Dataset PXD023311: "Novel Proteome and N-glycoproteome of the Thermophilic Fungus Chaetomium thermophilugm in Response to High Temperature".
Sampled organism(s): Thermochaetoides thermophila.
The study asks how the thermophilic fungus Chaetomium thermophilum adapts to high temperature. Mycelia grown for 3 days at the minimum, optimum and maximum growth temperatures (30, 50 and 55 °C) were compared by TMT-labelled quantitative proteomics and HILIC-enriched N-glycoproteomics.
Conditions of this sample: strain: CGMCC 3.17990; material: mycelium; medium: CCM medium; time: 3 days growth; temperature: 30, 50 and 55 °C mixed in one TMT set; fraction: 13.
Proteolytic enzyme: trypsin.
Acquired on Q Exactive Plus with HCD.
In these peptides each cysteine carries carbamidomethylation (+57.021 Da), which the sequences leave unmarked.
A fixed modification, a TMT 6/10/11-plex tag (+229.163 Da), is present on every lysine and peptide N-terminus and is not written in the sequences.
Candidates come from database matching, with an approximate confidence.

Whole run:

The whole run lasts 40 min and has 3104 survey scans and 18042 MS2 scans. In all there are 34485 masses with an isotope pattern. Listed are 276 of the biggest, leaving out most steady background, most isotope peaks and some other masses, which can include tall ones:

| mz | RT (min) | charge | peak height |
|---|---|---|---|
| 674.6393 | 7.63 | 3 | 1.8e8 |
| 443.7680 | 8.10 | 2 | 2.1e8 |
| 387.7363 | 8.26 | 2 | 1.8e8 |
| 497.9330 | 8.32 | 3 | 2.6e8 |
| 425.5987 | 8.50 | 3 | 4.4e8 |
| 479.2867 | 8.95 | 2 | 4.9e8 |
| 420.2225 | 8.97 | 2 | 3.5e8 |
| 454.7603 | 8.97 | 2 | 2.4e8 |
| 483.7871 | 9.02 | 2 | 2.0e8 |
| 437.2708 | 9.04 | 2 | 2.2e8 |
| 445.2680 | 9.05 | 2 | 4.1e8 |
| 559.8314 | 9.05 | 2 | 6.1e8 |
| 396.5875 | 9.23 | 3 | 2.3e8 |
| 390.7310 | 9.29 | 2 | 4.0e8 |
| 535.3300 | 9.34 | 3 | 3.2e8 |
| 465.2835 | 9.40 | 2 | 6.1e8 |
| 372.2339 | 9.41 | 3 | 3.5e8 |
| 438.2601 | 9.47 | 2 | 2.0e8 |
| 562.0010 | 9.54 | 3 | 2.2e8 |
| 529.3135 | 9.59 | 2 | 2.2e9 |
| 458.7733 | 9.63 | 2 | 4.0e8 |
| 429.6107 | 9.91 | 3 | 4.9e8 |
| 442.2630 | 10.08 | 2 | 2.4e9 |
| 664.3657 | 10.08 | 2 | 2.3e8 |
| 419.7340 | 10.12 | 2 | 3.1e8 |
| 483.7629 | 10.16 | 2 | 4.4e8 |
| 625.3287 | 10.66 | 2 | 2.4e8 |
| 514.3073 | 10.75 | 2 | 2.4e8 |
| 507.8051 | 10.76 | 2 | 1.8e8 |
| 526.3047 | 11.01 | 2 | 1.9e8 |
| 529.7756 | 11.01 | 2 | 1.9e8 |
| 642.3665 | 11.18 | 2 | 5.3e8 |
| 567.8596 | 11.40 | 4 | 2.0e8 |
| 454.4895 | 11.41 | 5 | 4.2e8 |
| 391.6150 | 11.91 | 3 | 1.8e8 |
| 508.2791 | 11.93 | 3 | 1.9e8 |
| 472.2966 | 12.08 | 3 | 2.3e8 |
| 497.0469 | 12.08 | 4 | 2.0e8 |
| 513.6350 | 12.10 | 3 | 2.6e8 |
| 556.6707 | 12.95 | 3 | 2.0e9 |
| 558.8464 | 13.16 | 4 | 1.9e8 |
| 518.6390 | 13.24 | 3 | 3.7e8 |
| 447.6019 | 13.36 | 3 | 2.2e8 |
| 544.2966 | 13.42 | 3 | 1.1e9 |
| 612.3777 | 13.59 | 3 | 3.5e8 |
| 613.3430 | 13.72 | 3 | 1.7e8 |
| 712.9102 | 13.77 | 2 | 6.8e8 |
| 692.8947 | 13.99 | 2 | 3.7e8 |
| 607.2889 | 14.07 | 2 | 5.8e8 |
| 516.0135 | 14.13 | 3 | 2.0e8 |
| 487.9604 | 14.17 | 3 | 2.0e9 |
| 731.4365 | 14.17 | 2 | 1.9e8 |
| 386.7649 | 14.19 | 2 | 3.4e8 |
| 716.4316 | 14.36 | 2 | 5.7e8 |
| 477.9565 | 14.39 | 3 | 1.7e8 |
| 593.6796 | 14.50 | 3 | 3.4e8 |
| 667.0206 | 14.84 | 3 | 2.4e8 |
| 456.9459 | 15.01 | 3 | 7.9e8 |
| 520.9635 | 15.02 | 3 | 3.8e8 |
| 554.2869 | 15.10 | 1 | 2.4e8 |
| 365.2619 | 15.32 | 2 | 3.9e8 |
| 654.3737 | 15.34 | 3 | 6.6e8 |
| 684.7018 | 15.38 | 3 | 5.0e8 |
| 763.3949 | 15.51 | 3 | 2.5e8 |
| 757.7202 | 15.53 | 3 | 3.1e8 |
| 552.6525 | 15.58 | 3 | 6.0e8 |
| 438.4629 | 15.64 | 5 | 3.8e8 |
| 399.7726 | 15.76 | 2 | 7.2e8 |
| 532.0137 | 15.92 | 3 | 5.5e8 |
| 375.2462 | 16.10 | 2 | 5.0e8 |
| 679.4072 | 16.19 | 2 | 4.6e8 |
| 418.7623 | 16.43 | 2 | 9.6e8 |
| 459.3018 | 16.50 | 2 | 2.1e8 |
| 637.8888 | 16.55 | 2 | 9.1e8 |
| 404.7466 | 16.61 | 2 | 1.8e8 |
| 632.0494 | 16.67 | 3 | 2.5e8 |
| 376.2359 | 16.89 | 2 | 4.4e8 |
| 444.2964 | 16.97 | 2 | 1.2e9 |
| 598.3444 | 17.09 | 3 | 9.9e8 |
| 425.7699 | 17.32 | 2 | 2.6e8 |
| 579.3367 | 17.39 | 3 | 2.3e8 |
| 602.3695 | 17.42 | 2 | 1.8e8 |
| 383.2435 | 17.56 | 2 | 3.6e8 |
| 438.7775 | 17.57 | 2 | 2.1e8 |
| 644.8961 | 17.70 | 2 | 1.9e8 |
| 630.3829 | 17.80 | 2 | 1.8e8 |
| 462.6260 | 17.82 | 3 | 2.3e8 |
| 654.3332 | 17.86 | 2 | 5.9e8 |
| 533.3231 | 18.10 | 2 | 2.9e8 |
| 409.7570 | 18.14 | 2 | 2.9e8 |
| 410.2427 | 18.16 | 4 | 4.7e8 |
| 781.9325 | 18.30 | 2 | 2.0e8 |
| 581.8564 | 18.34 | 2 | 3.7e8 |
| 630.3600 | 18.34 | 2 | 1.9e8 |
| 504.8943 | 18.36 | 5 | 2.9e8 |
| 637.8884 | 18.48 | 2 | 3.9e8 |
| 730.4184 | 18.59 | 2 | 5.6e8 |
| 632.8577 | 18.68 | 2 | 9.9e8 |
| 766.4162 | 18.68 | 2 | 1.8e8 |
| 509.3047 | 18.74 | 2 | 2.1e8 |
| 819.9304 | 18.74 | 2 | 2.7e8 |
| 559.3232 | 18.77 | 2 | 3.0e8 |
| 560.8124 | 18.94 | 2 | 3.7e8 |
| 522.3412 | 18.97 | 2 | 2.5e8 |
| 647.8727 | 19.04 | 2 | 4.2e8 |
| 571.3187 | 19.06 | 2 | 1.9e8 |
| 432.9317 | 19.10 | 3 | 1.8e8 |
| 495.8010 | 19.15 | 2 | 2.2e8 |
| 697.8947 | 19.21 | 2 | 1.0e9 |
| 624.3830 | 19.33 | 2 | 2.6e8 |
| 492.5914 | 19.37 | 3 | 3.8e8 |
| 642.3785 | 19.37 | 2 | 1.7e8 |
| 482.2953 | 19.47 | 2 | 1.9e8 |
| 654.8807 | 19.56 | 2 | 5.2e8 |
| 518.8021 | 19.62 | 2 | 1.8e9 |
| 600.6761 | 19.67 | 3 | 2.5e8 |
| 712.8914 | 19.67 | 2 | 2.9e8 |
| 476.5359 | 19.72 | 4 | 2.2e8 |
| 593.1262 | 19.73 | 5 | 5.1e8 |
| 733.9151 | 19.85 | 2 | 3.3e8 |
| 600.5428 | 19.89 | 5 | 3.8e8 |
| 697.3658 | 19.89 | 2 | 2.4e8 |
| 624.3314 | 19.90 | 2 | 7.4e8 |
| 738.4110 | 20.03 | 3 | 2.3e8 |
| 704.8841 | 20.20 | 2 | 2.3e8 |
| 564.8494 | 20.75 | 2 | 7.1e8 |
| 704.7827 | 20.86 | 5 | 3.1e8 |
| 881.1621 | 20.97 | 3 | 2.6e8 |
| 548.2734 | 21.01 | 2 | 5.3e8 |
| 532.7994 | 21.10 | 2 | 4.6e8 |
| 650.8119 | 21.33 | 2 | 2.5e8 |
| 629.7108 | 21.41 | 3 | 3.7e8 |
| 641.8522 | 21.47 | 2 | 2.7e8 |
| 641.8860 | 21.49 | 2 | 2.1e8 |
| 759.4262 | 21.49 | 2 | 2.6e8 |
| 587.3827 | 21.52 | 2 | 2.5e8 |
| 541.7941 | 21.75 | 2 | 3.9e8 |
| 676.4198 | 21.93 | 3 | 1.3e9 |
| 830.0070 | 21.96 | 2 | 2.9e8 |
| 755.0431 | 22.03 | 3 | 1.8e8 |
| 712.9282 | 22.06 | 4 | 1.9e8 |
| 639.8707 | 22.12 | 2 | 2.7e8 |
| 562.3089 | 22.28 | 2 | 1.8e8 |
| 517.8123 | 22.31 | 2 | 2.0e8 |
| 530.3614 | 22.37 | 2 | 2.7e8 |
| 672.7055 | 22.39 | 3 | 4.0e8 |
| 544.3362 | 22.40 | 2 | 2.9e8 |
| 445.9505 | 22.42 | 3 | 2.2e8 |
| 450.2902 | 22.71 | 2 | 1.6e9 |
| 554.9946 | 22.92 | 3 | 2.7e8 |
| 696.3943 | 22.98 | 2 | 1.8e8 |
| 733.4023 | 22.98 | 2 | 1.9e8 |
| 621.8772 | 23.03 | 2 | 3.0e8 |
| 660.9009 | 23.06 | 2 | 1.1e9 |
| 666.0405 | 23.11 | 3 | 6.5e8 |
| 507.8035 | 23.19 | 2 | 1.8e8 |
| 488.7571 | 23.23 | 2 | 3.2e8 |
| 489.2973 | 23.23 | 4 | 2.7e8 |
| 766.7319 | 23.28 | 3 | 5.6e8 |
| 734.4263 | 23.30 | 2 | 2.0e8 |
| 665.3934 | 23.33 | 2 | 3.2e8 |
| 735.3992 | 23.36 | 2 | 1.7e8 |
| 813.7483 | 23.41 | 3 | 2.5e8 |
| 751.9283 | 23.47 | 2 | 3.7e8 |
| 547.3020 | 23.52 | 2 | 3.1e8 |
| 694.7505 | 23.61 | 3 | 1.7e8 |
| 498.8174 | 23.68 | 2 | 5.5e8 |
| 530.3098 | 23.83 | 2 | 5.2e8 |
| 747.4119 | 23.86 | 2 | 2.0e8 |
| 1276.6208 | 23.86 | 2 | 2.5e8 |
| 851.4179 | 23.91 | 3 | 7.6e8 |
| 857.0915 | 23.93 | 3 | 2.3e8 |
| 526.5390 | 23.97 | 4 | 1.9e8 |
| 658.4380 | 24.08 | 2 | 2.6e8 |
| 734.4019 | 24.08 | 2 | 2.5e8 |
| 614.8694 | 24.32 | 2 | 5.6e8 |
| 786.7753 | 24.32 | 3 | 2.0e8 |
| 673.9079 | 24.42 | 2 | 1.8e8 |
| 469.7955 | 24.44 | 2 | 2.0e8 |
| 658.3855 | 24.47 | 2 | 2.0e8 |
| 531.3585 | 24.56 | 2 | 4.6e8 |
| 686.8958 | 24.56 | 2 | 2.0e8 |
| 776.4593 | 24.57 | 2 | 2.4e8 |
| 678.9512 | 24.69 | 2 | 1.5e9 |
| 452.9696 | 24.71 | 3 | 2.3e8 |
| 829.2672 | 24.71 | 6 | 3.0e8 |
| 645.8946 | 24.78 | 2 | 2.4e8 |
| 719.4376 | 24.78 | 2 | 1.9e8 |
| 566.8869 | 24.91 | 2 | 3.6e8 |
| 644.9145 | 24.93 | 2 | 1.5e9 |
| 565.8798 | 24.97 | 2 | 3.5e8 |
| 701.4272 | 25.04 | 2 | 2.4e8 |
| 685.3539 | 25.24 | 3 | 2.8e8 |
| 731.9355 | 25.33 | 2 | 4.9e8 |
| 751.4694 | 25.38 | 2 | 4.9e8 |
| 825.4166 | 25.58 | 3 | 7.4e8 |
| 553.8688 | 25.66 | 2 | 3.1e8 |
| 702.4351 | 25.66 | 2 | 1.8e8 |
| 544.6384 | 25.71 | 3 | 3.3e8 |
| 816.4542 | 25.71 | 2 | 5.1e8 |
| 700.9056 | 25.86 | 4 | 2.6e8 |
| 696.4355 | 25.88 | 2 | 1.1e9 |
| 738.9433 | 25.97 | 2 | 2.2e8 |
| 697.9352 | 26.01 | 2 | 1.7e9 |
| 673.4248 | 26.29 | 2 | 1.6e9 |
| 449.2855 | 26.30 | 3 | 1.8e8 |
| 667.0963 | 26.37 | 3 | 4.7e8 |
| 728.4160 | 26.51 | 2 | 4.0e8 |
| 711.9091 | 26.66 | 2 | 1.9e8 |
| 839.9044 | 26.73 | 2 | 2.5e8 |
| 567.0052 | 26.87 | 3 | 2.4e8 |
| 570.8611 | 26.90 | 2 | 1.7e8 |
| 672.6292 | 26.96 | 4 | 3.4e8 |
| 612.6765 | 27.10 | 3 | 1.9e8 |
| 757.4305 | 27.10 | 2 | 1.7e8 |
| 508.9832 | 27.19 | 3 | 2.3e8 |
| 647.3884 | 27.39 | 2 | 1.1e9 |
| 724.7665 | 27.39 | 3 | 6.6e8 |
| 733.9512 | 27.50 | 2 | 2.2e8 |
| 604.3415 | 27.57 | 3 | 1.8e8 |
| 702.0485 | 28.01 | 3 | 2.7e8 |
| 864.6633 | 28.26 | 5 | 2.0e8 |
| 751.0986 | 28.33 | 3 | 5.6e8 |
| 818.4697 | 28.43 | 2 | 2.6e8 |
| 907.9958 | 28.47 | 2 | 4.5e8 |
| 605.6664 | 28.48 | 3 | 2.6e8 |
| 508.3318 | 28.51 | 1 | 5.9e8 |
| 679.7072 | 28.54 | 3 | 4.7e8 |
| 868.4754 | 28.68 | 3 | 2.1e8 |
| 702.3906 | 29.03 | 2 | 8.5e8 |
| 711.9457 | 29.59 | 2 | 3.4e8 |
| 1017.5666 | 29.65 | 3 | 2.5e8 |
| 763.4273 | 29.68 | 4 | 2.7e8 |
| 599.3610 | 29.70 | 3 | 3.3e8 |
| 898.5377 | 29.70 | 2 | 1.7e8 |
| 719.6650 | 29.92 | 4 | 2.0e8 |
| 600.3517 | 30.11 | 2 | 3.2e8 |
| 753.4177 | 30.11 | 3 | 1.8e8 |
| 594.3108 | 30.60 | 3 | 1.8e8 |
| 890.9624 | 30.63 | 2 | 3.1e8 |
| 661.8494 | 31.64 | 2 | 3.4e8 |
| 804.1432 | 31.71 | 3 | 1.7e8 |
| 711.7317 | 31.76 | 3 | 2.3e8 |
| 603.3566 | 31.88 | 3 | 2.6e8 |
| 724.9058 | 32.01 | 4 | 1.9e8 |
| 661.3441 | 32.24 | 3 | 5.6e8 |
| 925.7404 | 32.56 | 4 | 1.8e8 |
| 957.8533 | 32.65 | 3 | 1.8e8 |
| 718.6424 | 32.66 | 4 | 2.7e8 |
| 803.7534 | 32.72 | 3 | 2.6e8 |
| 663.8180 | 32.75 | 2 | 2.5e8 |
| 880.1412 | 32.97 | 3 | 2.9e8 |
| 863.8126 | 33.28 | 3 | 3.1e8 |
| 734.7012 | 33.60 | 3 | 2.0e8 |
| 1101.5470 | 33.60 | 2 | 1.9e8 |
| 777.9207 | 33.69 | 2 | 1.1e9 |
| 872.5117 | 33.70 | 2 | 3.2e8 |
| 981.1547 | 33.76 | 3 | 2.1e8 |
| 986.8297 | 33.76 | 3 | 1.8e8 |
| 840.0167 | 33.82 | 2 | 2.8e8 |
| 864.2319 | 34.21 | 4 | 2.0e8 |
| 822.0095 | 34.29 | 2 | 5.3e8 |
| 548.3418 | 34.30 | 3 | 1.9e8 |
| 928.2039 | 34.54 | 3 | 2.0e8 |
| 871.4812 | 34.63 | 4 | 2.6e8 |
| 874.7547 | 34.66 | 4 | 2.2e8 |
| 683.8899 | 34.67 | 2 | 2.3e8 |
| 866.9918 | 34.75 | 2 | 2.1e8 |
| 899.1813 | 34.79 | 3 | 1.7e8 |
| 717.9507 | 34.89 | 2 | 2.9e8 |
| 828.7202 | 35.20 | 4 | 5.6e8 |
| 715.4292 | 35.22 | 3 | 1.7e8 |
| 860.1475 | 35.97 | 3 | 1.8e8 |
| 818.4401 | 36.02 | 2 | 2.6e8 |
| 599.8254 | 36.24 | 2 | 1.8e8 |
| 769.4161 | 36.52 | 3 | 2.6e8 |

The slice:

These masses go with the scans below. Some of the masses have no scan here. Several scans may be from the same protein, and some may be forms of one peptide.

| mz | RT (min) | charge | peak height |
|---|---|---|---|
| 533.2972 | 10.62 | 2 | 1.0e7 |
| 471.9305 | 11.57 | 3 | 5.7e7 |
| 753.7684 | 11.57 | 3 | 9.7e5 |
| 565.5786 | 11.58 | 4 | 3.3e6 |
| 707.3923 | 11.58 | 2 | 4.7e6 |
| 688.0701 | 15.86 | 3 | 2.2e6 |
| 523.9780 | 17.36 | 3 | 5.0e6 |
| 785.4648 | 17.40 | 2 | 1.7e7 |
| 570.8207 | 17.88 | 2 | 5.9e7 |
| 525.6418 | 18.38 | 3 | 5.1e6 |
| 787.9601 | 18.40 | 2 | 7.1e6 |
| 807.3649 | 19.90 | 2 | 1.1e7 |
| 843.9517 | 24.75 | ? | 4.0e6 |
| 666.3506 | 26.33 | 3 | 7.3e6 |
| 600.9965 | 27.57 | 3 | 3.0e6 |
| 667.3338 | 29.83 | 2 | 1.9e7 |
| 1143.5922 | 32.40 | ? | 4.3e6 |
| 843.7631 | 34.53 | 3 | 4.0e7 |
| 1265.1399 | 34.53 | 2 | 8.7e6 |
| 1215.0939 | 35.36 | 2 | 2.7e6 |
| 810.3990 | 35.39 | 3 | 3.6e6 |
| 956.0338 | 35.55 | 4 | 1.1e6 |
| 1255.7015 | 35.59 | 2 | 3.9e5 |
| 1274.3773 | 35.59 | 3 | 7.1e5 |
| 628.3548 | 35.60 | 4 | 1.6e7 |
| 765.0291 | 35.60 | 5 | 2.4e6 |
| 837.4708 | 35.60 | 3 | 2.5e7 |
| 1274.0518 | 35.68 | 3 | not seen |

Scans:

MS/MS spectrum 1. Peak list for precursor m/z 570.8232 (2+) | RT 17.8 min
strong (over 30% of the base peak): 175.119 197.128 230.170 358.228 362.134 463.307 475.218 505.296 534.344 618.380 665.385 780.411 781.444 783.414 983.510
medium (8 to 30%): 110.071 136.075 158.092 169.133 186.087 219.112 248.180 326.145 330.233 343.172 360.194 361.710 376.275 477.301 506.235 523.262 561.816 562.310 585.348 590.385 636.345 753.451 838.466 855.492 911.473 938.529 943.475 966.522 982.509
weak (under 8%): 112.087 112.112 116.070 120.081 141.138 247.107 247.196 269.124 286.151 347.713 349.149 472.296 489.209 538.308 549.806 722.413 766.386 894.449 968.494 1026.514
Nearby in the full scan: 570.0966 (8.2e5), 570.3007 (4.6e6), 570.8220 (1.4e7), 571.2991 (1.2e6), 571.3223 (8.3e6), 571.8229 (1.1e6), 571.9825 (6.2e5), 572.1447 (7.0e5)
Possible sequences:
- QFLYGQR: very high, 99%
Protein: Alpha-mannosidase (CTHT_0067100, G0SGP6, Chaetomium thermophilum)
Explained peaks: 112.087 Imm-R-NH3; 120.081 Imm-F; 136.075 Imm-Y; 158.092 y1-NH3; 175.119 y1; 230.170 tag ion; 286.151 y2-NH3; 330.233 a1; 343.172 y3-NH3; 349.149 int. YGQ; 358.228 b1; 360.194 y3; 477.301 a2; 505.296 b2; 506.235 y4-NH3; 523.262 y4; 561.816 parent-H2O++; 562.310 parent-NH3++; 590.385 a3; 618.380 b3; 636.345 y5; 753.451 a4; 766.386 y6-NH3; 781.444 b4; 783.414 y6; 838.466 b5; 938.529 a6; 966.522 b6

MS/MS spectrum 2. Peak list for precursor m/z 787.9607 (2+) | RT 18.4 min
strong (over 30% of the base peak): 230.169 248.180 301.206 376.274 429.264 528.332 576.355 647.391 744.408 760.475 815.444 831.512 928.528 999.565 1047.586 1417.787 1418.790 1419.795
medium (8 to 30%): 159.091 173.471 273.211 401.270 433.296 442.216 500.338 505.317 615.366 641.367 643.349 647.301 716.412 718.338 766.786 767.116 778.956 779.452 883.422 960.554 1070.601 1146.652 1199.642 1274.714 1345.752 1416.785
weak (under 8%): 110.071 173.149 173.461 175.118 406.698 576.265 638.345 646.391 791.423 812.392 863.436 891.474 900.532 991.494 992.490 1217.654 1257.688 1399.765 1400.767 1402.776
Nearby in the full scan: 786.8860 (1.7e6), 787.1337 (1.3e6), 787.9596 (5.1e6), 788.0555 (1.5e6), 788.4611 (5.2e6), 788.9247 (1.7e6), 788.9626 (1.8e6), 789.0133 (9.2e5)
Possible sequences:
- AQVSEAIAAEK: very high, 99%
Protein: Letm1 RBD domain-containing protein (CTHT_0073430, G0SHU7, Chaetomium thermophilum)
Explained peaks: 230.169 tag ion; 273.211 a1; 301.206 b1; 376.274 y1; 401.270 a2; 429.264 b2; 500.338 a3; 505.317 y2; 528.332 b3; 576.355 y3; 615.366 b4; 647.391 y4; 716.412 a5; 744.408 b5; 760.475 y5; 778.956 parent-H2O++; 779.452 parent-NH3++; 815.444 b6; 831.512 y6; 900.532 a7; 928.528 b7; 960.554 y7; 999.565 b8; 1047.586 y8; 1070.601 b9; 1146.652 y9; 1199.642 b10; 1257.688 y10-NH3; 1274.714 y10

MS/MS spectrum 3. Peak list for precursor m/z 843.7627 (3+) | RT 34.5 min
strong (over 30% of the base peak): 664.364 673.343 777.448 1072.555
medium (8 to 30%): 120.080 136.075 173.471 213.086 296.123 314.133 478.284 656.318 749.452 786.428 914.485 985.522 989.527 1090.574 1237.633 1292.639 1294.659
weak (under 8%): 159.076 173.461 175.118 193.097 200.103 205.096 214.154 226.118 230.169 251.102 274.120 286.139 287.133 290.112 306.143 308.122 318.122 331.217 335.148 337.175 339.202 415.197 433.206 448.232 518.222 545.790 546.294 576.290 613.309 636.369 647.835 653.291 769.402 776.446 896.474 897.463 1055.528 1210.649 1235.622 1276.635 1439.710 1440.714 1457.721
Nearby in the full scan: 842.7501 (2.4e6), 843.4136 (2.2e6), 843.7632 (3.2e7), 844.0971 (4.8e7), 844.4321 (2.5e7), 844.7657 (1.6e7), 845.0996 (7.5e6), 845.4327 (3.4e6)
Possible sequences:
- TFWLPDTFGYSAQLPQLCR: very high, 99%
Protein: Alpha-mannosidase (CTHT_0067100, G0SGP6, Chaetomium thermophilum)
Explained peaks: 120.080 Imm-F; 136.075 Imm-Y; 159.076 int. SA; 175.118 y1; 200.103 int. AQ; 205.096 int. FG; 213.086 int. PD; 226.118 int. PQ; 230.169 tag ion; 251.102 int. YS; 274.120 int. LC; 287.133 int. SAQ; 290.112 int. GYS-H2O; 296.123 int. PDT-H2O; 306.143 int. TFG; 308.122 int. GYS; 314.133 int. PDT; 318.122 y2-NH3; 331.217 b1; 335.148 y2; 337.175 y5++; 339.202 int. QLP; 448.232 y3; 478.284 b2; 518.222 int. PDTFG; 576.290 y4; 636.369 a3; 656.318 y5-NH3; 664.364 b3; 673.343 y5; 749.452 a4; 769.402 y6-NH3; 777.448 b4; 786.428 y6; 897.463 y7-NH3; 914.485 y7; 985.522 y8; 989.527 b6; 1055.528 y9-NH3; 1072.555 y9; 1090.574 b7; 1235.622 y10; 1237.633 b8; 1292.639 y11; 1294.659 b9; 1439.710 y12; 1440.714 y12 13C; 1457.721 b10

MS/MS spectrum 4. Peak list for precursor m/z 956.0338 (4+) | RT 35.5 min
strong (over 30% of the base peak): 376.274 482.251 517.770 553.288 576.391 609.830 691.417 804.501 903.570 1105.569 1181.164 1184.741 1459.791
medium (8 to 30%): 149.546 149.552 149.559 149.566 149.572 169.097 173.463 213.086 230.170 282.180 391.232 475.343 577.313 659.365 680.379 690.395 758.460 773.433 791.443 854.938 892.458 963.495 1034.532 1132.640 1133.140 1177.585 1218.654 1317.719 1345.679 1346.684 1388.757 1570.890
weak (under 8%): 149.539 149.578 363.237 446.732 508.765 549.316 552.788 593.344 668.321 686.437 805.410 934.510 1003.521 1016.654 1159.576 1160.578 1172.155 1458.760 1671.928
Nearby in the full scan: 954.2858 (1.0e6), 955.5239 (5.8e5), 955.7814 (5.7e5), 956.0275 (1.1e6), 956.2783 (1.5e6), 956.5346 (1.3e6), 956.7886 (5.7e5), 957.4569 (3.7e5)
Possible sequences:
- LYSSPDAAALVAAPPPVWLTPDSSPAIVLDTVK at M+1: very high, 99%
Protein: Alpha-mannosidase (CTHT_0067100, G0SGP6, Chaetomium thermophilum)
Explained peaks: 169.097 int. AP; 213.086 int. PD; 230.170 tag ion; 282.180 int. PAI; 376.274 y1; 391.232 int. PPPV; 475.343 y2; 576.391 y3; 577.313 int. PPPVW; 593.344 b3; 680.379 b4; 690.395 int. PPPVWL; 691.417 y4; 804.501 y5; 892.458 b6; 903.570 y6; 963.495 b7; 1016.654 y7; 1034.532 b8; 1105.569 b9; 1132.640 y19++; 1133.140 y19++ 13C; 1172.155 y20-H2O++; 1181.164 y20++; 1184.741 y9; 1218.654 b10; 1317.719 b11; 1388.757 b12; 1459.791 b13; 1570.890 y13; 1671.928 y14

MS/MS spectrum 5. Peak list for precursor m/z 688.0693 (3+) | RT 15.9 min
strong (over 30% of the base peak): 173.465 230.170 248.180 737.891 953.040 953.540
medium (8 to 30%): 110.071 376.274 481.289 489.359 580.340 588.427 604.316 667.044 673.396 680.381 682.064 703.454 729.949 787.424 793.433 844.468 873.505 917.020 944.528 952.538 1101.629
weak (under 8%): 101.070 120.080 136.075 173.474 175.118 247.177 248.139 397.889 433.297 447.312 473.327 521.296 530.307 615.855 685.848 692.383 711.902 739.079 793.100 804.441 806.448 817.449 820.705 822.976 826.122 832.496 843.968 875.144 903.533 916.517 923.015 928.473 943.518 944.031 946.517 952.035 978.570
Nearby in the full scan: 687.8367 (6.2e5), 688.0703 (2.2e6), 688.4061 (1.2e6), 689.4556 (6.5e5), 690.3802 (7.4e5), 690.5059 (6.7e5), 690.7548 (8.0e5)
Possible sequences:
- STGEKPTAEDVIK: very high, 99%
Protein: Letm1 RBD domain-containing protein (CTHT_0073430, G0SHU7, Chaetomium thermophilum)
Explained peaks: 230.170 tag ion; 376.274 y1; 481.289 b5++; 489.359 y2; 580.340 b7++; 588.427 y3; 604.316 b4; 615.855 b8++; 680.381 b9++; 682.064 parent-H2O+++; 703.454 y4; 729.949 y9++; 737.891 b10++; 787.424 b11++; 822.976 y11++; 832.496 y5; 843.968 b12++; 844.468 b12++ 13C; 873.505 y12++; 903.533 y6; 1101.629 y8

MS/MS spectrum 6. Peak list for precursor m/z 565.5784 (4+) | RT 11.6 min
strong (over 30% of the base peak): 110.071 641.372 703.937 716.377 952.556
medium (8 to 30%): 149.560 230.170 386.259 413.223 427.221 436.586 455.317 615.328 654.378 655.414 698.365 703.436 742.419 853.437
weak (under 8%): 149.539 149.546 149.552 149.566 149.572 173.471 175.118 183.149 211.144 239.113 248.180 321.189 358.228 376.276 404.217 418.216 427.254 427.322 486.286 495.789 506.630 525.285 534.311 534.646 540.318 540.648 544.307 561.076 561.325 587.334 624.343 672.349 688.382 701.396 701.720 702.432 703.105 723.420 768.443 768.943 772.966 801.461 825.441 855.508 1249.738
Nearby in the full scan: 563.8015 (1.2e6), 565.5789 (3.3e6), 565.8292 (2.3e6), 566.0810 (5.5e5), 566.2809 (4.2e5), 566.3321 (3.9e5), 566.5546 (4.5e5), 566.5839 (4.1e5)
Possible sequences:
- QQETHPKPLTPQQLR: very high, 99%
Protein: Uncharacterized protein (CTHT_0025460, G0S5Z4, Chaetomium thermophilum)
Explained peaks: 110.071 Imm-H; 175.118 y1; 183.149 int. PL-CO; 211.144 int. PL; 230.170 tag ion; 239.113 int. TH; 321.189 y5++; 358.228 b1; 418.216 b5-H2O++; 427.221 b5++; 427.322 int. PK-CO; 436.586 b7+++; 455.317 int. PK; 486.286 b2; 506.630 b9+++; 540.318 b10+++; 540.648 b10+++ 13C; 561.076 parent-H2O++++; 561.325 parent-NH3++++; 587.334 a3; 615.328 b3; 624.343 y5-NH3; 641.372 y5; 654.378 b7++; 655.414 y9++; 688.382 a4; 698.365 b4-H2O; 703.937 y10++; 716.377 b4; 742.419 y6; 801.461 b10-NH3++; 825.441 a5; 853.437 b5; 855.508 y7; 952.556 y8

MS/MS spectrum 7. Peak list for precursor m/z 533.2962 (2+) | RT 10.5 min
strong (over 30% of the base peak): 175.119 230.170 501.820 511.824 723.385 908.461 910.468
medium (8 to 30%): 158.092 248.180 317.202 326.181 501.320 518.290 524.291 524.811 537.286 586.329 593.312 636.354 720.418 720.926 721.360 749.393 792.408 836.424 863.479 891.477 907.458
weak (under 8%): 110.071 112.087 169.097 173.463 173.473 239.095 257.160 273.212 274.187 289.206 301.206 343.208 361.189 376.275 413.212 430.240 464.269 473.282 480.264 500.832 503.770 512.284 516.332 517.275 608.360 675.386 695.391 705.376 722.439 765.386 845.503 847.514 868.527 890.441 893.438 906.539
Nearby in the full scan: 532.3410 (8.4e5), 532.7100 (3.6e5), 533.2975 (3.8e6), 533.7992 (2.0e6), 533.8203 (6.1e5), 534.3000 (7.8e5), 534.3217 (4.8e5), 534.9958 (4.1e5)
Possible sequences:
- SYGVSPAR: high, 85%
Protein: Letm1 RBD domain-containing protein (CTHT_0073430, G0SHU7, Chaetomium thermophilum)
Explained peaks: 112.087 Imm-R-NH3; 158.092 y1-NH3; 175.119 y1; 230.170 tag ion; 289.206 a1; 317.202 b1; 326.181 y3-NH3; 343.208 y3; 413.212 y4-NH3; 430.240 y4; 480.264 b2; 512.284 y5-NH3; 524.291 parent-H2O++; 537.286 b3; 586.329 y6; 608.360 a4; 636.354 b4; 695.391 a5; 705.376 b5-H2O; 723.385 b5; 749.393 y7; 863.479 a7; 891.477 b7

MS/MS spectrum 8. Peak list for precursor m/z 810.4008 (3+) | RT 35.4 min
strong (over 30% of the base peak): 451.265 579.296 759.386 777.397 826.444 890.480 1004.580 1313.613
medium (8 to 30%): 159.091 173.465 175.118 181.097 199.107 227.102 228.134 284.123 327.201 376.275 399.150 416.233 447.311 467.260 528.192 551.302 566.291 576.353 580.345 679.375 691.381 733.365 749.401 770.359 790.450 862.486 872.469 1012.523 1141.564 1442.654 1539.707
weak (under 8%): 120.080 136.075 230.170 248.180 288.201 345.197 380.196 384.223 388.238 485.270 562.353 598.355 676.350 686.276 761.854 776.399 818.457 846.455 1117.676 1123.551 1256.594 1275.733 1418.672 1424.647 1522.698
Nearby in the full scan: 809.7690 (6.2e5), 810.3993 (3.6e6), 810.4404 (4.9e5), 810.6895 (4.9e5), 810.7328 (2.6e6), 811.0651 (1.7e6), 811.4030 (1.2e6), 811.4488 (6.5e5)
Possible sequences:
- DAYPTLPEGDEWFLDYLR: very high, 99%
Protein: BTB domain-containing protein (CTHT_0050450, G0SD17, Chaetomium thermophilum)
Explained peaks: 120.080 Imm-F; 136.075 Imm-Y; 159.091 Imm-W; 175.118 y1; 181.097 int. PT-H2O; 199.107 int. PT; 227.102 int. PE; 230.170 tag ion; 284.123 int. PEG; 288.201 y2; 345.197 b1; 388.238 a2; 399.150 int. PEGD; 416.233 b2; 451.265 y3; 528.192 int. PEGDE; 551.302 a3; 566.291 y4; 579.296 b3; 676.350 b4; 679.375 y5; 749.401 a5; 759.386 b5-H2O; 770.359 y12++; 777.397 b5; 826.444 y6; 862.486 a6; 872.469 b6-H2O; 890.480 b6; 1012.523 y7; 1123.551 y8-H2O; 1141.564 y8; 1256.594 y9; 1313.613 y10; 1424.647 y11-H2O; 1442.654 y11; 1539.707 y12

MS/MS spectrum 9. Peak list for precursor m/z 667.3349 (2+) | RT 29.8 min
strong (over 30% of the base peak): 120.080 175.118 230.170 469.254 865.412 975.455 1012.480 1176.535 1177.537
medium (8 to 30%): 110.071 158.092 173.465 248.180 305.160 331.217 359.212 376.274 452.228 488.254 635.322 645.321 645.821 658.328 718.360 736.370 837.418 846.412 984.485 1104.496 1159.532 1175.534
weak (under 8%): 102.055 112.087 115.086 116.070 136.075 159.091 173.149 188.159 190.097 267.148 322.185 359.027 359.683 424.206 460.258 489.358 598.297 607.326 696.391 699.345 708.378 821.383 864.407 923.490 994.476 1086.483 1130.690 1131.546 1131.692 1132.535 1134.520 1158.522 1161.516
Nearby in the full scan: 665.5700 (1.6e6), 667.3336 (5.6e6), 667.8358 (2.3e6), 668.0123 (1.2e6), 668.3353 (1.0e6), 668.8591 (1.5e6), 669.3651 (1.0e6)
Possible sequences:
- EEFTEFFR: very high, 99%
Protein: Letm1 RBD domain-containing protein (CTHT_0073430, G0SHU7, Chaetomium thermophilum)
Explained peaks: 102.055 Imm-E; 112.087 Imm-R-NH3; 120.080 Imm-F; 158.092 y1-NH3; 175.118 y1; 230.170 tag ion; 305.160 y2-NH3; 322.185 y2; 331.217 a1; 359.212 b1; 452.228 y3-NH3; 460.258 a2; 469.254 y3; 488.254 b2; 598.297 y4; 607.326 a3; 635.322 b3; 658.328 parent-H2O++; 699.345 y5; 708.378 a4; 718.360 b4-H2O; 736.370 b4; 837.418 a5; 846.412 y6; 865.412 b5; 975.455 y7; 984.485 a6; 994.476 b6-H2O; 1012.480 b6

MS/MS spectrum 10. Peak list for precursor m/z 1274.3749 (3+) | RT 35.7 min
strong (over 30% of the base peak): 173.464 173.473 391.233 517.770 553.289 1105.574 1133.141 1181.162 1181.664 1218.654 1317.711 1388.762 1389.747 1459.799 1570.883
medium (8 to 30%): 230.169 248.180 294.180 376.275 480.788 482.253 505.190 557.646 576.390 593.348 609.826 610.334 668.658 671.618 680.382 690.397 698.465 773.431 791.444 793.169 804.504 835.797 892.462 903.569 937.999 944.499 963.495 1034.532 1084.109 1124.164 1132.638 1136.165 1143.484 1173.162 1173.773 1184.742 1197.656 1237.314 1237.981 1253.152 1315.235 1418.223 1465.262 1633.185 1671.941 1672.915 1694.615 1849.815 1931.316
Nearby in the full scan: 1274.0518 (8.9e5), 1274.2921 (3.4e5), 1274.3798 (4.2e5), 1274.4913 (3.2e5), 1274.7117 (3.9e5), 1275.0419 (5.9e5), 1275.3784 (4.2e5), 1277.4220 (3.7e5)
Possible sequences:
- LYSSPDAAALVAAPPPVWLTPDSSPAIVLDTVK at M+1: very high, 99%
Protein: Alpha-mannosidase (CTHT_0067100, G0SGP6, Chaetomium thermophilum)
Explained peaks: 230.169 tag ion; 294.180 int. PPV; 376.275 y1; 391.233 int. PPPV; 576.390 y3; 593.348 b3; 680.382 b4; 690.397 int. PPPVWL; 804.504 y5; 892.462 b6; 903.569 y6; 963.495 b7; 1034.532 b8; 1084.109 y18++; 1105.574 b9; 1132.638 y19++; 1133.141 y19++ 13C; 1181.162 y20++; 1181.664 y20++ 13C; 1184.742 y9; 1218.654 b10; 1317.711 b11; 1388.762 b12; 1459.799 b13; 1570.883 y13; 1671.941 y14

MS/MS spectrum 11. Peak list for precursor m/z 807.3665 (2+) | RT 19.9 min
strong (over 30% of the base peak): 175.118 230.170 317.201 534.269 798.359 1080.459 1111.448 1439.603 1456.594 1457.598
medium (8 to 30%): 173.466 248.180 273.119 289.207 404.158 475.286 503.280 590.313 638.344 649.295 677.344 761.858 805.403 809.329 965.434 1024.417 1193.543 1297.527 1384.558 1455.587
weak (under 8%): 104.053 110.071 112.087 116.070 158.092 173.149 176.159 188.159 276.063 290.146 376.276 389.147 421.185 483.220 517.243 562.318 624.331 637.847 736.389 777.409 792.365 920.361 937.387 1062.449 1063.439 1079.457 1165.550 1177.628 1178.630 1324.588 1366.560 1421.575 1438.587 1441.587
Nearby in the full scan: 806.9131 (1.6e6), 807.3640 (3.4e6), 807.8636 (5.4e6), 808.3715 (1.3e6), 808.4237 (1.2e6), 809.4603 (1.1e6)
Possible sequences:
- SWSSQCDLMDR: very high, 99%
Protein: Alpha-mannosidase (CTHT_0067100, G0SGP6, Chaetomium thermophilum)
Explained peaks: 104.053 Imm-M; 112.087 Imm-R-NH3; 158.092 y1-NH3; 175.118 y1; 230.170 tag ion; 273.119 y2-NH3; 276.063 int. CD; 289.207 a1; 290.146 y2; 317.201 b1; 389.147 int. CDL; 404.158 y3-NH3; 421.185 y3; 475.286 a2; 503.280 b2; 517.243 y4-NH3; 534.269 y4; 562.318 a3; 590.313 b3; 649.295 y5; 677.344 b4; 777.409 a5; 798.359 parent-H2O++; 805.403 b5; 809.329 y6; 920.361 y7-NH3; 937.387 y7; 965.434 b6; 1024.417 y8; 1062.449 b7-H2O; 1063.439 b7-NH3; 1080.459 b7; 1111.448 y9; 1165.550 a8; 1193.543 b8; 1297.527 y10; 1324.588 b9; 1439.603 b10

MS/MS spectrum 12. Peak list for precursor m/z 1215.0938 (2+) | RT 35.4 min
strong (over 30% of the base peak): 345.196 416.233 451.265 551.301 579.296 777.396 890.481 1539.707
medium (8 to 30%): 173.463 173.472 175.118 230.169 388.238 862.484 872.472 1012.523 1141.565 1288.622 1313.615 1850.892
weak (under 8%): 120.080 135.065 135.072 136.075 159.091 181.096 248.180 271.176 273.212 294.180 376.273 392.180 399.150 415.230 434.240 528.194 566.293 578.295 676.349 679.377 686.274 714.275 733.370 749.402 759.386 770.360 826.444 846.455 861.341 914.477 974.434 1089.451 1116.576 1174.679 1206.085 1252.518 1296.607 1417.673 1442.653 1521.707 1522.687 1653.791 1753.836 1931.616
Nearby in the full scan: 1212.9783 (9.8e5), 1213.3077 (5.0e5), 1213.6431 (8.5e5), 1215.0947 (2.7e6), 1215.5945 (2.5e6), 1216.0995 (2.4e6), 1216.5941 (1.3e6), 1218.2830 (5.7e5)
The same neutral mass as scan 8, at another charge and at about the same time. Recurring here: scan 8's y5, y6, y7, y8, y10, y11, y12 and y12++.
Possible sequences:
- DAYPTLPEGDEWFLDYLR: very high, 99%
Protein: BTB domain-containing protein (CTHT_0050450, G0SD17, Chaetomium thermophilum)
Explained peaks: 120.080 Imm-F; 136.075 Imm-Y; 159.091 Imm-W; 175.118 y1; 230.169 tag ion; 271.176 y2-NH3; 345.196 b1; 388.238 a2; 392.180 int. LDY; 399.150 int. PEGD; 416.233 b2; 434.240 y3-NH3; 451.265 y3; 528.194 int. PEGDE; 551.301 a3; 566.293 y4; 579.296 b3; 676.349 b4; 679.377 y5; 714.275 int. PEGDEW; 749.402 a5; 759.386 b5-H2O; 770.360 y12++; 777.396 b5; 826.444 y6; 862.484 a6; 872.472 b6-H2O; 890.481 b6; 1012.523 y7; 1116.576 b8; 1141.565 y8; 1206.085 parent-H2O++; 1288.622 b10; 1313.615 y10; 1417.673 b11; 1442.653 y11; 1521.707 y12-H2O; 1522.687 y12-NH3; 1539.707 y12; 1753.836 y14; 1850.892 y15

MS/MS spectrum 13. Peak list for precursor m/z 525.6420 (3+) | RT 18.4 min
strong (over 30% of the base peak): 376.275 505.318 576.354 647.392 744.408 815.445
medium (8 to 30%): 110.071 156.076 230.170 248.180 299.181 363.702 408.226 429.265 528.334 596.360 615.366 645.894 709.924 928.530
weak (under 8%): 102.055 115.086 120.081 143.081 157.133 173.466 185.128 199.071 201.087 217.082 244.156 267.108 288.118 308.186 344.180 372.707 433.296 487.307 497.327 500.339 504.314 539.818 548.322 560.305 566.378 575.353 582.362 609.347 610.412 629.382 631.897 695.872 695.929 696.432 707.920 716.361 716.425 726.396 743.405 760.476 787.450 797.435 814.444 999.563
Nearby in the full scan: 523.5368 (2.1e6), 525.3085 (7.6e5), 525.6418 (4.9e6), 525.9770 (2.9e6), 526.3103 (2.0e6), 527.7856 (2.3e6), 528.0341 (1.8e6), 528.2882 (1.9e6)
The same neutral mass as scan 2, in a different charge state and at about the same time. The peaks in common include that scan's b6, b7, b8, y1, y2, y3, y4 and y5.
Possible sequences:
- AQVSEAIAAEK: very high, 99%
Protein: Letm1 RBD domain-containing protein (CTHT_0073430, G0SHU7, Chaetomium thermophilum)
Explained peaks: 102.055 Imm-E; 115.086 int. AA-CO; 143.081 int. AA; 157.133 int. AI-CO; 185.128 int. AI; 199.071 int. SE-H2O; 201.087 int. EA; 217.082 int. SE; 230.170 tag ion; 244.156 y2-H2O++; 288.118 int. SEA; 376.275 y1; 429.265 b2; 487.307 y2-H2O; 500.339 a3; 505.318 y2; 528.334 b3; 576.354 y3; 615.366 b4; 629.382 y4-H2O; 647.392 y4; 726.396 b5-H2O; 744.408 b5; 760.476 y5; 787.450 a6; 797.435 b6-H2O; 815.445 b6; 928.530 b7; 999.563 b8

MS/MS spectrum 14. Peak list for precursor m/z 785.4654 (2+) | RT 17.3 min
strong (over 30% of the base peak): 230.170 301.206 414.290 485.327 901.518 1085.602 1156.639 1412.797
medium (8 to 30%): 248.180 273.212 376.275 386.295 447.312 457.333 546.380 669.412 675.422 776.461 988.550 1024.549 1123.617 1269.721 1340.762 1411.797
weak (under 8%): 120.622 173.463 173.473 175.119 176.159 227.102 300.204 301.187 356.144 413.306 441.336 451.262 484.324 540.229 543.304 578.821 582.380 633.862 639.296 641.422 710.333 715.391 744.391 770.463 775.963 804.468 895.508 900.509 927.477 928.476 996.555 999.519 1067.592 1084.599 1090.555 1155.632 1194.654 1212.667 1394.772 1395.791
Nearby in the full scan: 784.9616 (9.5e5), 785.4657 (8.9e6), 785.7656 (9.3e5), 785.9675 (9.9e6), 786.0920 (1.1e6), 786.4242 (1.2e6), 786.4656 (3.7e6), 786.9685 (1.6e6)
Possible sequences:
- AIAPSPEEVAK: very high, 99%
Protein: BTB domain-containing protein (CTHT_0050450, G0SD17, Chaetomium thermophilum)
Explained peaks: 227.102 int. PE; 230.170 tag ion; 273.212 a1; 301.206 b1; 356.144 int. PEE; 376.275 y1; 386.295 a2; 414.290 b2; 447.312 y2; 451.262 y6++; 457.333 a3; 485.327 b3; 540.229 int. PSPEE; 543.304 y8++; 546.380 y3; 578.821 y9++; 582.380 b4; 639.296 int. PSPEEV; 669.412 b5; 675.422 y4; 776.461 parent-H2O++; 804.468 y5; 895.508 b7; 901.518 y6; 988.550 y7; 996.555 a8; 1024.549 b8; 1067.592 y8-H2O; 1085.602 y8; 1123.617 b9; 1156.639 y9; 1194.654 b10; 1269.721 y10

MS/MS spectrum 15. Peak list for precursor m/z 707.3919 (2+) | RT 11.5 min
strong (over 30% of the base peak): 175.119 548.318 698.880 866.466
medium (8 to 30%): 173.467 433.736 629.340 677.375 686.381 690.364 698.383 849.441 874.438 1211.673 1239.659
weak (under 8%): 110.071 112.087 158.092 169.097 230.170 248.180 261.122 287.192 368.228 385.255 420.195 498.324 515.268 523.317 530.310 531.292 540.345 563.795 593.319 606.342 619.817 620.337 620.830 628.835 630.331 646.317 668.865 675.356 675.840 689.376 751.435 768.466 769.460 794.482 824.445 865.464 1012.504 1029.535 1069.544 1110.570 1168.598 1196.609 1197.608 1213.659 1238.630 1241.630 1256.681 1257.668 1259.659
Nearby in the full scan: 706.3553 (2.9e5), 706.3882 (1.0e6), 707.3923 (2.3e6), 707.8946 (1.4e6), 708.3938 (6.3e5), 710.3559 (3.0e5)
Possible sequences:
- GPRPNDYPLR: very high, 99%
Protein: Alpha-mannosidase (CTHT_0067100, G0SGP6, Chaetomium thermophilum)
Explained peaks: 112.087 Imm-R-NH3; 158.092 y1-NH3; 175.119 y1; 230.170 tag ion; 261.122 int. YP; 287.192 b1; 368.228 y3-NH3; 385.255 y3; 433.736 b6++; 515.268 b7++; 523.317 b3-NH3; 530.310 y4-H2O; 531.292 y4-NH3; 540.345 b3; 548.318 y4; 563.795 b8++; 620.337 b9++; 646.317 y5-NH3; 698.383 parent-H2O++; 698.880 parent-NH3++; 751.435 b5; 849.441 b6-NH3; 866.466 b6; 874.438 y7; 1012.504 b7-NH3; 1029.535 b7; 1110.570 y9-NH3; 1211.673 a9; 1239.659 b9

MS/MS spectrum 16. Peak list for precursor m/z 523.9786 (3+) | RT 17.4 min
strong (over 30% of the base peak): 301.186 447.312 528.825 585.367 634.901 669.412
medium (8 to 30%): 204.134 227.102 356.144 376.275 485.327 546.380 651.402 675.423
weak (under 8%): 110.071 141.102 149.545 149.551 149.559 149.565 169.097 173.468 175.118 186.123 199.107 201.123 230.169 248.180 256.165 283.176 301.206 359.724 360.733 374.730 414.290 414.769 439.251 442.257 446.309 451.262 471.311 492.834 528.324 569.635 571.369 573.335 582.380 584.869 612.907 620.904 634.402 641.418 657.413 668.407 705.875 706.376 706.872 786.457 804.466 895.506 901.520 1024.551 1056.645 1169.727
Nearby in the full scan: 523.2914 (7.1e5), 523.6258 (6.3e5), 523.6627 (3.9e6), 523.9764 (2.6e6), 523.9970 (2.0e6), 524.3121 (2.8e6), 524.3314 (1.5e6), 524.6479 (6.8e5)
Same neutral mass as scan 14, in a different charge state and at about the same time. Recurring here: scan 14's b8, y1, y2, y3, y4, y5, y6 and y6++.
Possible sequences:
- AIAPSPEEVAK: very high, 99%
Protein: BTB domain-containing protein (CTHT_0050450, G0SD17, Chaetomium thermophilum)
Explained peaks: 230.169 tag ion; 301.206 b1; 356.144 int. PEE; 376.275 y1; 414.290 b2; 442.257 y6-H2O++; 447.312 y2; 451.262 y6++; 485.327 b3; 546.380 y3; 582.380 b4; 641.418 a5; 651.402 b5-H2O; 657.413 y4-H2O; 669.412 b5; 675.423 y4; 786.457 y5-H2O; 804.466 y5; 895.506 b7; 901.520 y6; 1024.551 b8

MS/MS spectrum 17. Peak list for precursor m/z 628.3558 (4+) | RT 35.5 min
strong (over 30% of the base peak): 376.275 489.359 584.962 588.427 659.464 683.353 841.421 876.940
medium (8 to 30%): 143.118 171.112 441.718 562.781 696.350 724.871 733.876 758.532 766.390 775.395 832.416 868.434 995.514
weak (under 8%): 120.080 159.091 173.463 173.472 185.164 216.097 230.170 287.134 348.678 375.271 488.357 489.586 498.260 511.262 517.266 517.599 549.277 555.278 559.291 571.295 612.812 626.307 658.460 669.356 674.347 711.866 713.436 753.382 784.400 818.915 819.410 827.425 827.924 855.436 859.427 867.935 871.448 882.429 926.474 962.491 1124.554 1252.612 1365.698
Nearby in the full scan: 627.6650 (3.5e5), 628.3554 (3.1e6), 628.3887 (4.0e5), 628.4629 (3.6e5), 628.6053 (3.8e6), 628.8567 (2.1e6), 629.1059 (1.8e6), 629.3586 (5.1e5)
Possible sequences:
- EAEHWLEQLTTNAVAVLK: very high, 99%
Protein: Clustered mitochondria protein homolog (CLU1, G0S6Y4, Chaetomium thermophilum)
Explained peaks: 143.118 int. AV-CO; 159.091 Imm-W; 171.112 int. AV; 216.097 int. TN; 230.170 tag ion; 287.134 int. TNA; 348.678 b4++; 376.275 y1; 441.718 b5++; 489.359 y2; 498.260 b6++; 559.291 b3; 562.781 b7++; 588.427 y3; 659.464 y4; 674.347 b9-H2O++; 683.353 b9++; 696.350 b4; 724.871 b10-H2O++; 733.876 b10++; 758.532 y5; 775.395 b11-H2O++; 784.400 b11++; 832.416 b12-H2O++; 841.421 b12++; 867.935 b13-H2O++; 868.434 b13-NH3++; 876.940 b13++; 882.429 b5; 926.474 b14++; 995.514 b6; 1124.554 b7; 1252.612 b8; 1365.698 b9

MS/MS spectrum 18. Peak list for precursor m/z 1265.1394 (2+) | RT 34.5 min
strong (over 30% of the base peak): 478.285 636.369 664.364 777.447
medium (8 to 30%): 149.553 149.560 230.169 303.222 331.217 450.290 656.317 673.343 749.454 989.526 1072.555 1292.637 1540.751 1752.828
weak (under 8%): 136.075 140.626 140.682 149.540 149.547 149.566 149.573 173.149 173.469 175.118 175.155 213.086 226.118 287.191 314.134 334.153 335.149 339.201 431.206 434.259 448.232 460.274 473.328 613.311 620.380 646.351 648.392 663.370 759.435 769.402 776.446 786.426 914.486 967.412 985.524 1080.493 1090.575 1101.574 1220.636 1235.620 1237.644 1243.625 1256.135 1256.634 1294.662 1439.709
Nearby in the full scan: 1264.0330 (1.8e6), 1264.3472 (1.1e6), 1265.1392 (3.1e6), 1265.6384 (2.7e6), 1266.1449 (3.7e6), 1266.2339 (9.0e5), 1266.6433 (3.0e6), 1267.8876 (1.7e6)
Same neutral mass as scan 3, at another charge and at about the same time. Shared peaks include scan 3's y5, y6, y7, y8, y9, y10, y11 and y12.
Possible sequences:
- TFWLPDTFGYSAQLPQLCR: very high, 99%
Protein: Alpha-mannosidase (CTHT_0067100, G0SGP6, Chaetomium thermophilum)
Explained peaks: 136.075 Imm-Y; 175.118 y1; 213.086 int. PD; 226.118 int. PQ; 230.169 tag ion; 303.222 a1; 314.134 int. PDT; 331.217 b1; 334.153 int. FW; 335.149 y2; 339.201 int. QLP; 431.206 y3-NH3; 448.232 y3; 450.290 a2; 460.274 b2-H2O; 478.285 b2; 636.369 a3; 646.351 b3-H2O; 656.317 y5-NH3; 664.364 b3; 673.343 y5; 749.454 a4; 759.435 b4-H2O; 769.402 y6-NH3; 777.447 b4; 786.426 y6; 914.486 y7; 985.524 y8; 989.526 b6; 1072.555 y9; 1090.575 b7; 1235.620 y10; 1237.644 b8; 1256.135 parent-H2O++; 1256.634 parent-NH3++; 1292.637 y11; 1294.662 b9; 1439.709 y12; 1540.751 y13; 1752.828 y15

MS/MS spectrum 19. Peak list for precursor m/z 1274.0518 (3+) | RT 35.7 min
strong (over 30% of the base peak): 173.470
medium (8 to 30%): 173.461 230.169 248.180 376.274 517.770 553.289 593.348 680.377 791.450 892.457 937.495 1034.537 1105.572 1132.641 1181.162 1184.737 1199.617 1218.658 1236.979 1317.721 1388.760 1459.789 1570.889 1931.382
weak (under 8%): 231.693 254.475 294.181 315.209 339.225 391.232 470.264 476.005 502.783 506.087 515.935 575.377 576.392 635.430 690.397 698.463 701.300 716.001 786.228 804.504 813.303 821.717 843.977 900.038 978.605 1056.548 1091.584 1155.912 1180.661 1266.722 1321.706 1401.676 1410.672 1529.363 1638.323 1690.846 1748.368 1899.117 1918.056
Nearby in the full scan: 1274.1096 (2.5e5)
Possible sequences:
- LYSSPDAAALVAAPPPVWLTPDSSPAIVLDTVK: high, 90%
Protein: Alpha-mannosidase (CTHT_0067100, G0SGP6, Chaetomium thermophilum)
Explained peaks: 230.169 tag ion; 294.181 int. PPV; 376.274 y1; 391.232 int. PPPV; 576.392 y3; 593.348 b3; 680.377 b4; 690.397 int. PPPVWL; 804.504 y5; 892.457 b6; 1034.537 b8; 1105.572 b9; 1132.641 y19++; 1181.162 y20++; 1184.737 y9; 1218.658 b10; 1317.721 b11; 1388.760 b12; 1459.789 b13; 1570.889 y13

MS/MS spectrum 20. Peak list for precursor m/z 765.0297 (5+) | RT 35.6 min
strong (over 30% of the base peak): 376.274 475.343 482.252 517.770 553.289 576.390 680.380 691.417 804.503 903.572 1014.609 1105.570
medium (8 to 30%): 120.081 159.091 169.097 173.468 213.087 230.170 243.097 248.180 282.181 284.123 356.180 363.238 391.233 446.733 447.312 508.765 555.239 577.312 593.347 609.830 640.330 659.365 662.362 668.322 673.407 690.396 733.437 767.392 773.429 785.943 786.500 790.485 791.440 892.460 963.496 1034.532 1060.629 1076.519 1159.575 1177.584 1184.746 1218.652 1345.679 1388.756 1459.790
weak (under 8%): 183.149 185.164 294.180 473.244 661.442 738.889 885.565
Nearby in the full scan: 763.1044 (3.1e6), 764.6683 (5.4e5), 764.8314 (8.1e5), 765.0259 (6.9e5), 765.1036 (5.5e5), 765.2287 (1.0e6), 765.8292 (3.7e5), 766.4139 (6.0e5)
Possible sequences:
- LYSSPDAAALVAAPPPVWLTPDSSPAIVLDTVK at M+1: very high, 99%
Protein: Alpha-mannosidase (CTHT_0067100, G0SGP6, Chaetomium thermophilum)
Explained peaks: 159.091 Imm-W; 169.097 int. AP; 213.087 int. PD; 230.170 tag ion; 282.181 int. PAI; 284.123 int. PDA; 294.180 int. PPV; 376.274 y1; 391.233 int. PPPV; 475.343 y2; 555.239 int. PDSSPA; 576.390 y3; 577.312 int. PPPVW; 593.347 b3; 673.407 y4-H2O; 680.380 b4; 690.396 int. PPPVWL; 691.417 y4; 785.943 y13++; 804.503 y5; 885.565 y6-H2O; 892.460 b6; 903.572 y6; 963.496 b7; 1034.532 b8; 1105.570 b9; 1184.746 y9; 1218.652 b10; 1388.756 b12; 1459.790 b13

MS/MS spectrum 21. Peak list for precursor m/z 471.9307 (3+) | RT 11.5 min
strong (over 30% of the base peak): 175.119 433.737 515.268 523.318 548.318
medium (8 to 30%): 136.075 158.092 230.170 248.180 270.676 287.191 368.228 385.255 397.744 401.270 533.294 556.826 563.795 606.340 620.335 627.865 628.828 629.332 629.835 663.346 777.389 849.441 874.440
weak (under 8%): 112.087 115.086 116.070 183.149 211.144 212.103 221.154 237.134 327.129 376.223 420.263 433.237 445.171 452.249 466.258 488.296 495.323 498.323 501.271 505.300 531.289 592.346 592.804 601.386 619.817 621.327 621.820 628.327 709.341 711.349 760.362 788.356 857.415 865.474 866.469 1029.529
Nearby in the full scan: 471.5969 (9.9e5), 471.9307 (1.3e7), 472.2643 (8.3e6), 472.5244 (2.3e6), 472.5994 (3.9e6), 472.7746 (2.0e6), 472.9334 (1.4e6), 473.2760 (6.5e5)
The same neutral mass as scan 15, at another charge and at about the same time. Recurring here: that scan's b7, b7++, b8++, b9++, y1, y3, y4 and y7.
Possible sequences:
- GPRPNDYPLR: very high, 99%
Protein: Alpha-mannosidase (CTHT_0067100, G0SGP6, Chaetomium thermophilum)
Explained peaks: 112.087 Imm-R-NH3; 136.075 Imm-Y; 158.092 y1-NH3; 175.119 y1; 183.149 int. PL-CO; 211.144 int. PL; 212.103 int. PN; 230.170 tag ion; 270.676 b3++; 287.191 b1; 327.129 int. PND; 368.228 y3-NH3; 376.223 b5++; 385.255 y3; 433.737 b6++; 466.258 parent-NH3+++; 515.268 b7++; 523.318 b3-NH3; 531.289 y4-NH3; 548.318 y4; 563.795 b8++; 620.335 b9++; 663.346 y5; 760.362 y6-NH3; 777.389 y6; 849.441 b6-NH3; 857.415 y7-NH3; 866.469 b6; 874.440 y7; 1029.529 b7

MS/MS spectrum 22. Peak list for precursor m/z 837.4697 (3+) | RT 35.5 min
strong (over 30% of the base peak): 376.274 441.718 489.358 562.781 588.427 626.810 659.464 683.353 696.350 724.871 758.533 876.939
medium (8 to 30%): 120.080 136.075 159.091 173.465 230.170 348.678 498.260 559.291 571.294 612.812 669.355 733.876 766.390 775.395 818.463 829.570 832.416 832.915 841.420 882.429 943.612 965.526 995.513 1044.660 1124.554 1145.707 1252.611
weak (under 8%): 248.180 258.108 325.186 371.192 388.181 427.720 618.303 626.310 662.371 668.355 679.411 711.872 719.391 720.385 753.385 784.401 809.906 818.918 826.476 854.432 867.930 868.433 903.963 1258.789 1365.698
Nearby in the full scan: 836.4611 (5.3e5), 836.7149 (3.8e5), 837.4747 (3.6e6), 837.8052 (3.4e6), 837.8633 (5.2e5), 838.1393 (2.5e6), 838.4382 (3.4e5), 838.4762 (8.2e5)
The same neutral mass as scan 17, in a different charge state and at about the same time. The peaks in common include that scan's b11++, b12++, b13++, y1, y2, y3, y4 and y5.
Possible sequences:
- EAEHWLEQLTTNAVAVLK: very high, 99%
Protein: Clustered mitochondria protein homolog (CLU1, G0S6Y4, Chaetomium thermophilum)
Explained peaks: 159.091 Imm-W; 230.170 tag ion; 258.108 int. EQ; 348.678 b4++; 371.192 int. LEQ; 376.274 y1; 388.181 int. TTNA; 441.718 b5++; 489.358 y2; 498.260 b6++; 559.291 b3; 562.781 b7++; 588.427 y3; 626.810 b8++; 659.464 y4; 668.355 a4; 683.353 b9++; 696.350 b4; 724.871 b10-H2O++; 733.876 b10++; 758.533 y5; 775.395 b11-H2O++; 784.401 b11++; 829.570 y6; 832.416 b12-H2O++; 832.915 b12-NH3++; 841.420 b12++; 854.432 a5; 867.930 b13-H2O++; 868.433 b13-NH3++; 876.939 b13++; 882.429 b5; 943.612 y7; 995.513 b6; 1044.660 y8; 1124.554 b7; 1145.707 y9; 1252.611 b8; 1258.789 y10; 1365.698 b9

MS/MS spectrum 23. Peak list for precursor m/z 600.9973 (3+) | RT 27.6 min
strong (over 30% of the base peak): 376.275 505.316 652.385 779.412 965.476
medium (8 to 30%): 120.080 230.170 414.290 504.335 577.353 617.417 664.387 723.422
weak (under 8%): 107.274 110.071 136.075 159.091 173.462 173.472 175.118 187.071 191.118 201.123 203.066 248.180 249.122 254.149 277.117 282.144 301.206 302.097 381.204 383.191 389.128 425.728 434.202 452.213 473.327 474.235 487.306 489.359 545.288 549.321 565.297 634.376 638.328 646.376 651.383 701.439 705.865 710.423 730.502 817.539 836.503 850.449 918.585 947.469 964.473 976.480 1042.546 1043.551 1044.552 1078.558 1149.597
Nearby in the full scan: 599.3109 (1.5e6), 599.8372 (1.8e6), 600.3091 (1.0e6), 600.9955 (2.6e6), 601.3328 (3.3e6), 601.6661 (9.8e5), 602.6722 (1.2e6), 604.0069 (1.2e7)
Possible sequences:
- ALYSDADLAFEK: very high, 99%
Protein: Clustered mitochondria protein homolog (CLU1, G0S6Y4, Chaetomium thermophilum)
Explained peaks: 120.080 Imm-F; 136.075 Imm-Y; 187.071 int. DA; 203.066 int. SD; 230.170 tag ion; 249.122 int. FE-CO; 277.117 int. FE; 301.206 b1; 302.097 int. DAD; 376.275 y1; 389.128 int. SDAD; 414.290 b2; 487.306 y2-H2O; 505.316 y2; 577.353 b3; 634.376 y3-H2O; 646.376 b4-H2O; 652.385 y3; 664.387 b4; 723.422 y4; 779.412 b5; 836.503 y5; 850.449 b6; 947.469 b7-H2O; 965.476 b7; 1078.558 b8; 1149.597 b9

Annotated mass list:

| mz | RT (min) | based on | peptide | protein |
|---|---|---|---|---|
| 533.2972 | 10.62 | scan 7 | SYGVSPAR | Letm1 RBD domain-containing protein (G0SHU7) |
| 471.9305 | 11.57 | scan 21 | GPRPNDYPLR | Alpha-mannosidase (G0SGP6) |
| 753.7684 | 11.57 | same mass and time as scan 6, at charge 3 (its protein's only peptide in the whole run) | QQETHPKPLTPQQLR | Uncharacterized protein (G0S5Z4) (rests on one peptide) |
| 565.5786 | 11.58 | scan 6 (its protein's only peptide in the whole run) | QQETHPKPLTPQQLR | Uncharacterized protein (G0S5Z4) (rests on one peptide) |
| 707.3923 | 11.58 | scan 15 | GPRPNDYPLR | Alpha-mannosidase (G0SGP6) |
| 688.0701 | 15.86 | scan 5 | STGEKPTAEDVIK | Letm1 RBD domain-containing protein (G0SHU7) |
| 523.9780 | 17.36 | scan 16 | AIAPSPEEVAK | BTB domain-containing protein (G0SD17) |
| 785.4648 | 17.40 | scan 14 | AIAPSPEEVAK | BTB domain-containing protein (G0SD17) |
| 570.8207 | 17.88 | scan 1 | QFLYGQR | Alpha-mannosidase (G0SGP6) |
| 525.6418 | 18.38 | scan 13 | AQVSEAIAAEK | Letm1 RBD domain-containing protein (G0SHU7) |
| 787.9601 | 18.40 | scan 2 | AQVSEAIAAEK | Letm1 RBD domain-containing protein (G0SHU7) |
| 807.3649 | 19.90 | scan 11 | SWSSQCDLMDR | Alpha-mannosidase (G0SGP6) |
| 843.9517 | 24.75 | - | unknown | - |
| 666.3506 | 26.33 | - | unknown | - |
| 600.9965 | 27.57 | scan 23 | ALYSDADLAFEK | CLU1 |
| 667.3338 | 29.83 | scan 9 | EEFTEFFR | Letm1 RBD domain-containing protein (G0SHU7) |
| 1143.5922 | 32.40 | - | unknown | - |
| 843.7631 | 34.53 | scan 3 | TFWLPDTFGYSAQLPQLCR | Alpha-mannosidase (G0SGP6) |
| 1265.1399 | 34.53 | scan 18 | TFWLPDTFGYSAQLPQLCR | Alpha-mannosidase (G0SGP6) |
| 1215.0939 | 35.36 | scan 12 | DAYPTLPEGDEWFLDYLR | BTB domain-containing protein (G0SD17) |
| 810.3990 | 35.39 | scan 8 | DAYPTLPEGDEWFLDYLR | BTB domain-containing protein (G0SD17) |
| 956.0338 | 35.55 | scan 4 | LYSSPDAAALVAAPPPVWLTPDSSPAIVLDTVK at M+1 | Alpha-mannosidase (G0SGP6) |
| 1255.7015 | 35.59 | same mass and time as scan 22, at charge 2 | EAEHWLEQLTTNAVAVLK | CLU1 |
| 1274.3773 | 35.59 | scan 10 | LYSSPDAAALVAAPPPVWLTPDSSPAIVLDTVK at M+1 | Alpha-mannosidase (G0SGP6) |
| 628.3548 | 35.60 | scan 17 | EAEHWLEQLTTNAVAVLK | CLU1 |
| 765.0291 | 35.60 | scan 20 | LYSSPDAAALVAAPPPVWLTPDSSPAIVLDTVK at M+1 | Alpha-mannosidase (G0SGP6) |
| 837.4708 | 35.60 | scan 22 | EAEHWLEQLTTNAVAVLK | CLU1 |
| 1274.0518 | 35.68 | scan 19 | LYSSPDAAALVAAPPPVWLTPDSSPAIVLDTVK | Alpha-mannosidase (G0SGP6) |

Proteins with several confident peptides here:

- Scans 1, 3, 4, 10, 11, 15, 18, 19, 20 and 21: 5 peptides of Alpha-mannosidase (CTHT_0067100, G0SGP6, Chaetomium thermophilum). These scans cover residues 10-19, 311-321, 381-387, 399-417 and 964-996 of its 1079 residues.
- Scans 2, 5, 7, 9 and 13: 4 peptides of Letm1 RBD domain-containing protein (CTHT_0073430, G0SHU7, Chaetomium thermophilum). These scans cover residues 292-299, 303-315, 394-401 and 537-547 of its 572 residues.
- Scans 8, 12, 14 and 16: 2 peptides of BTB domain-containing protein (CTHT_0050450, G0SD17, Chaetomium thermophilum). These scans cover residues 441-458 and 953-963 of its 1169 residues.
- Scans 17, 22 and 23: 2 peptides of Clustered mitochondria protein homolog (CLU1, G0S6Y4, Chaetomium thermophilum). These scans cover residues 813-824 and 1166-1183 of its 1276 residues.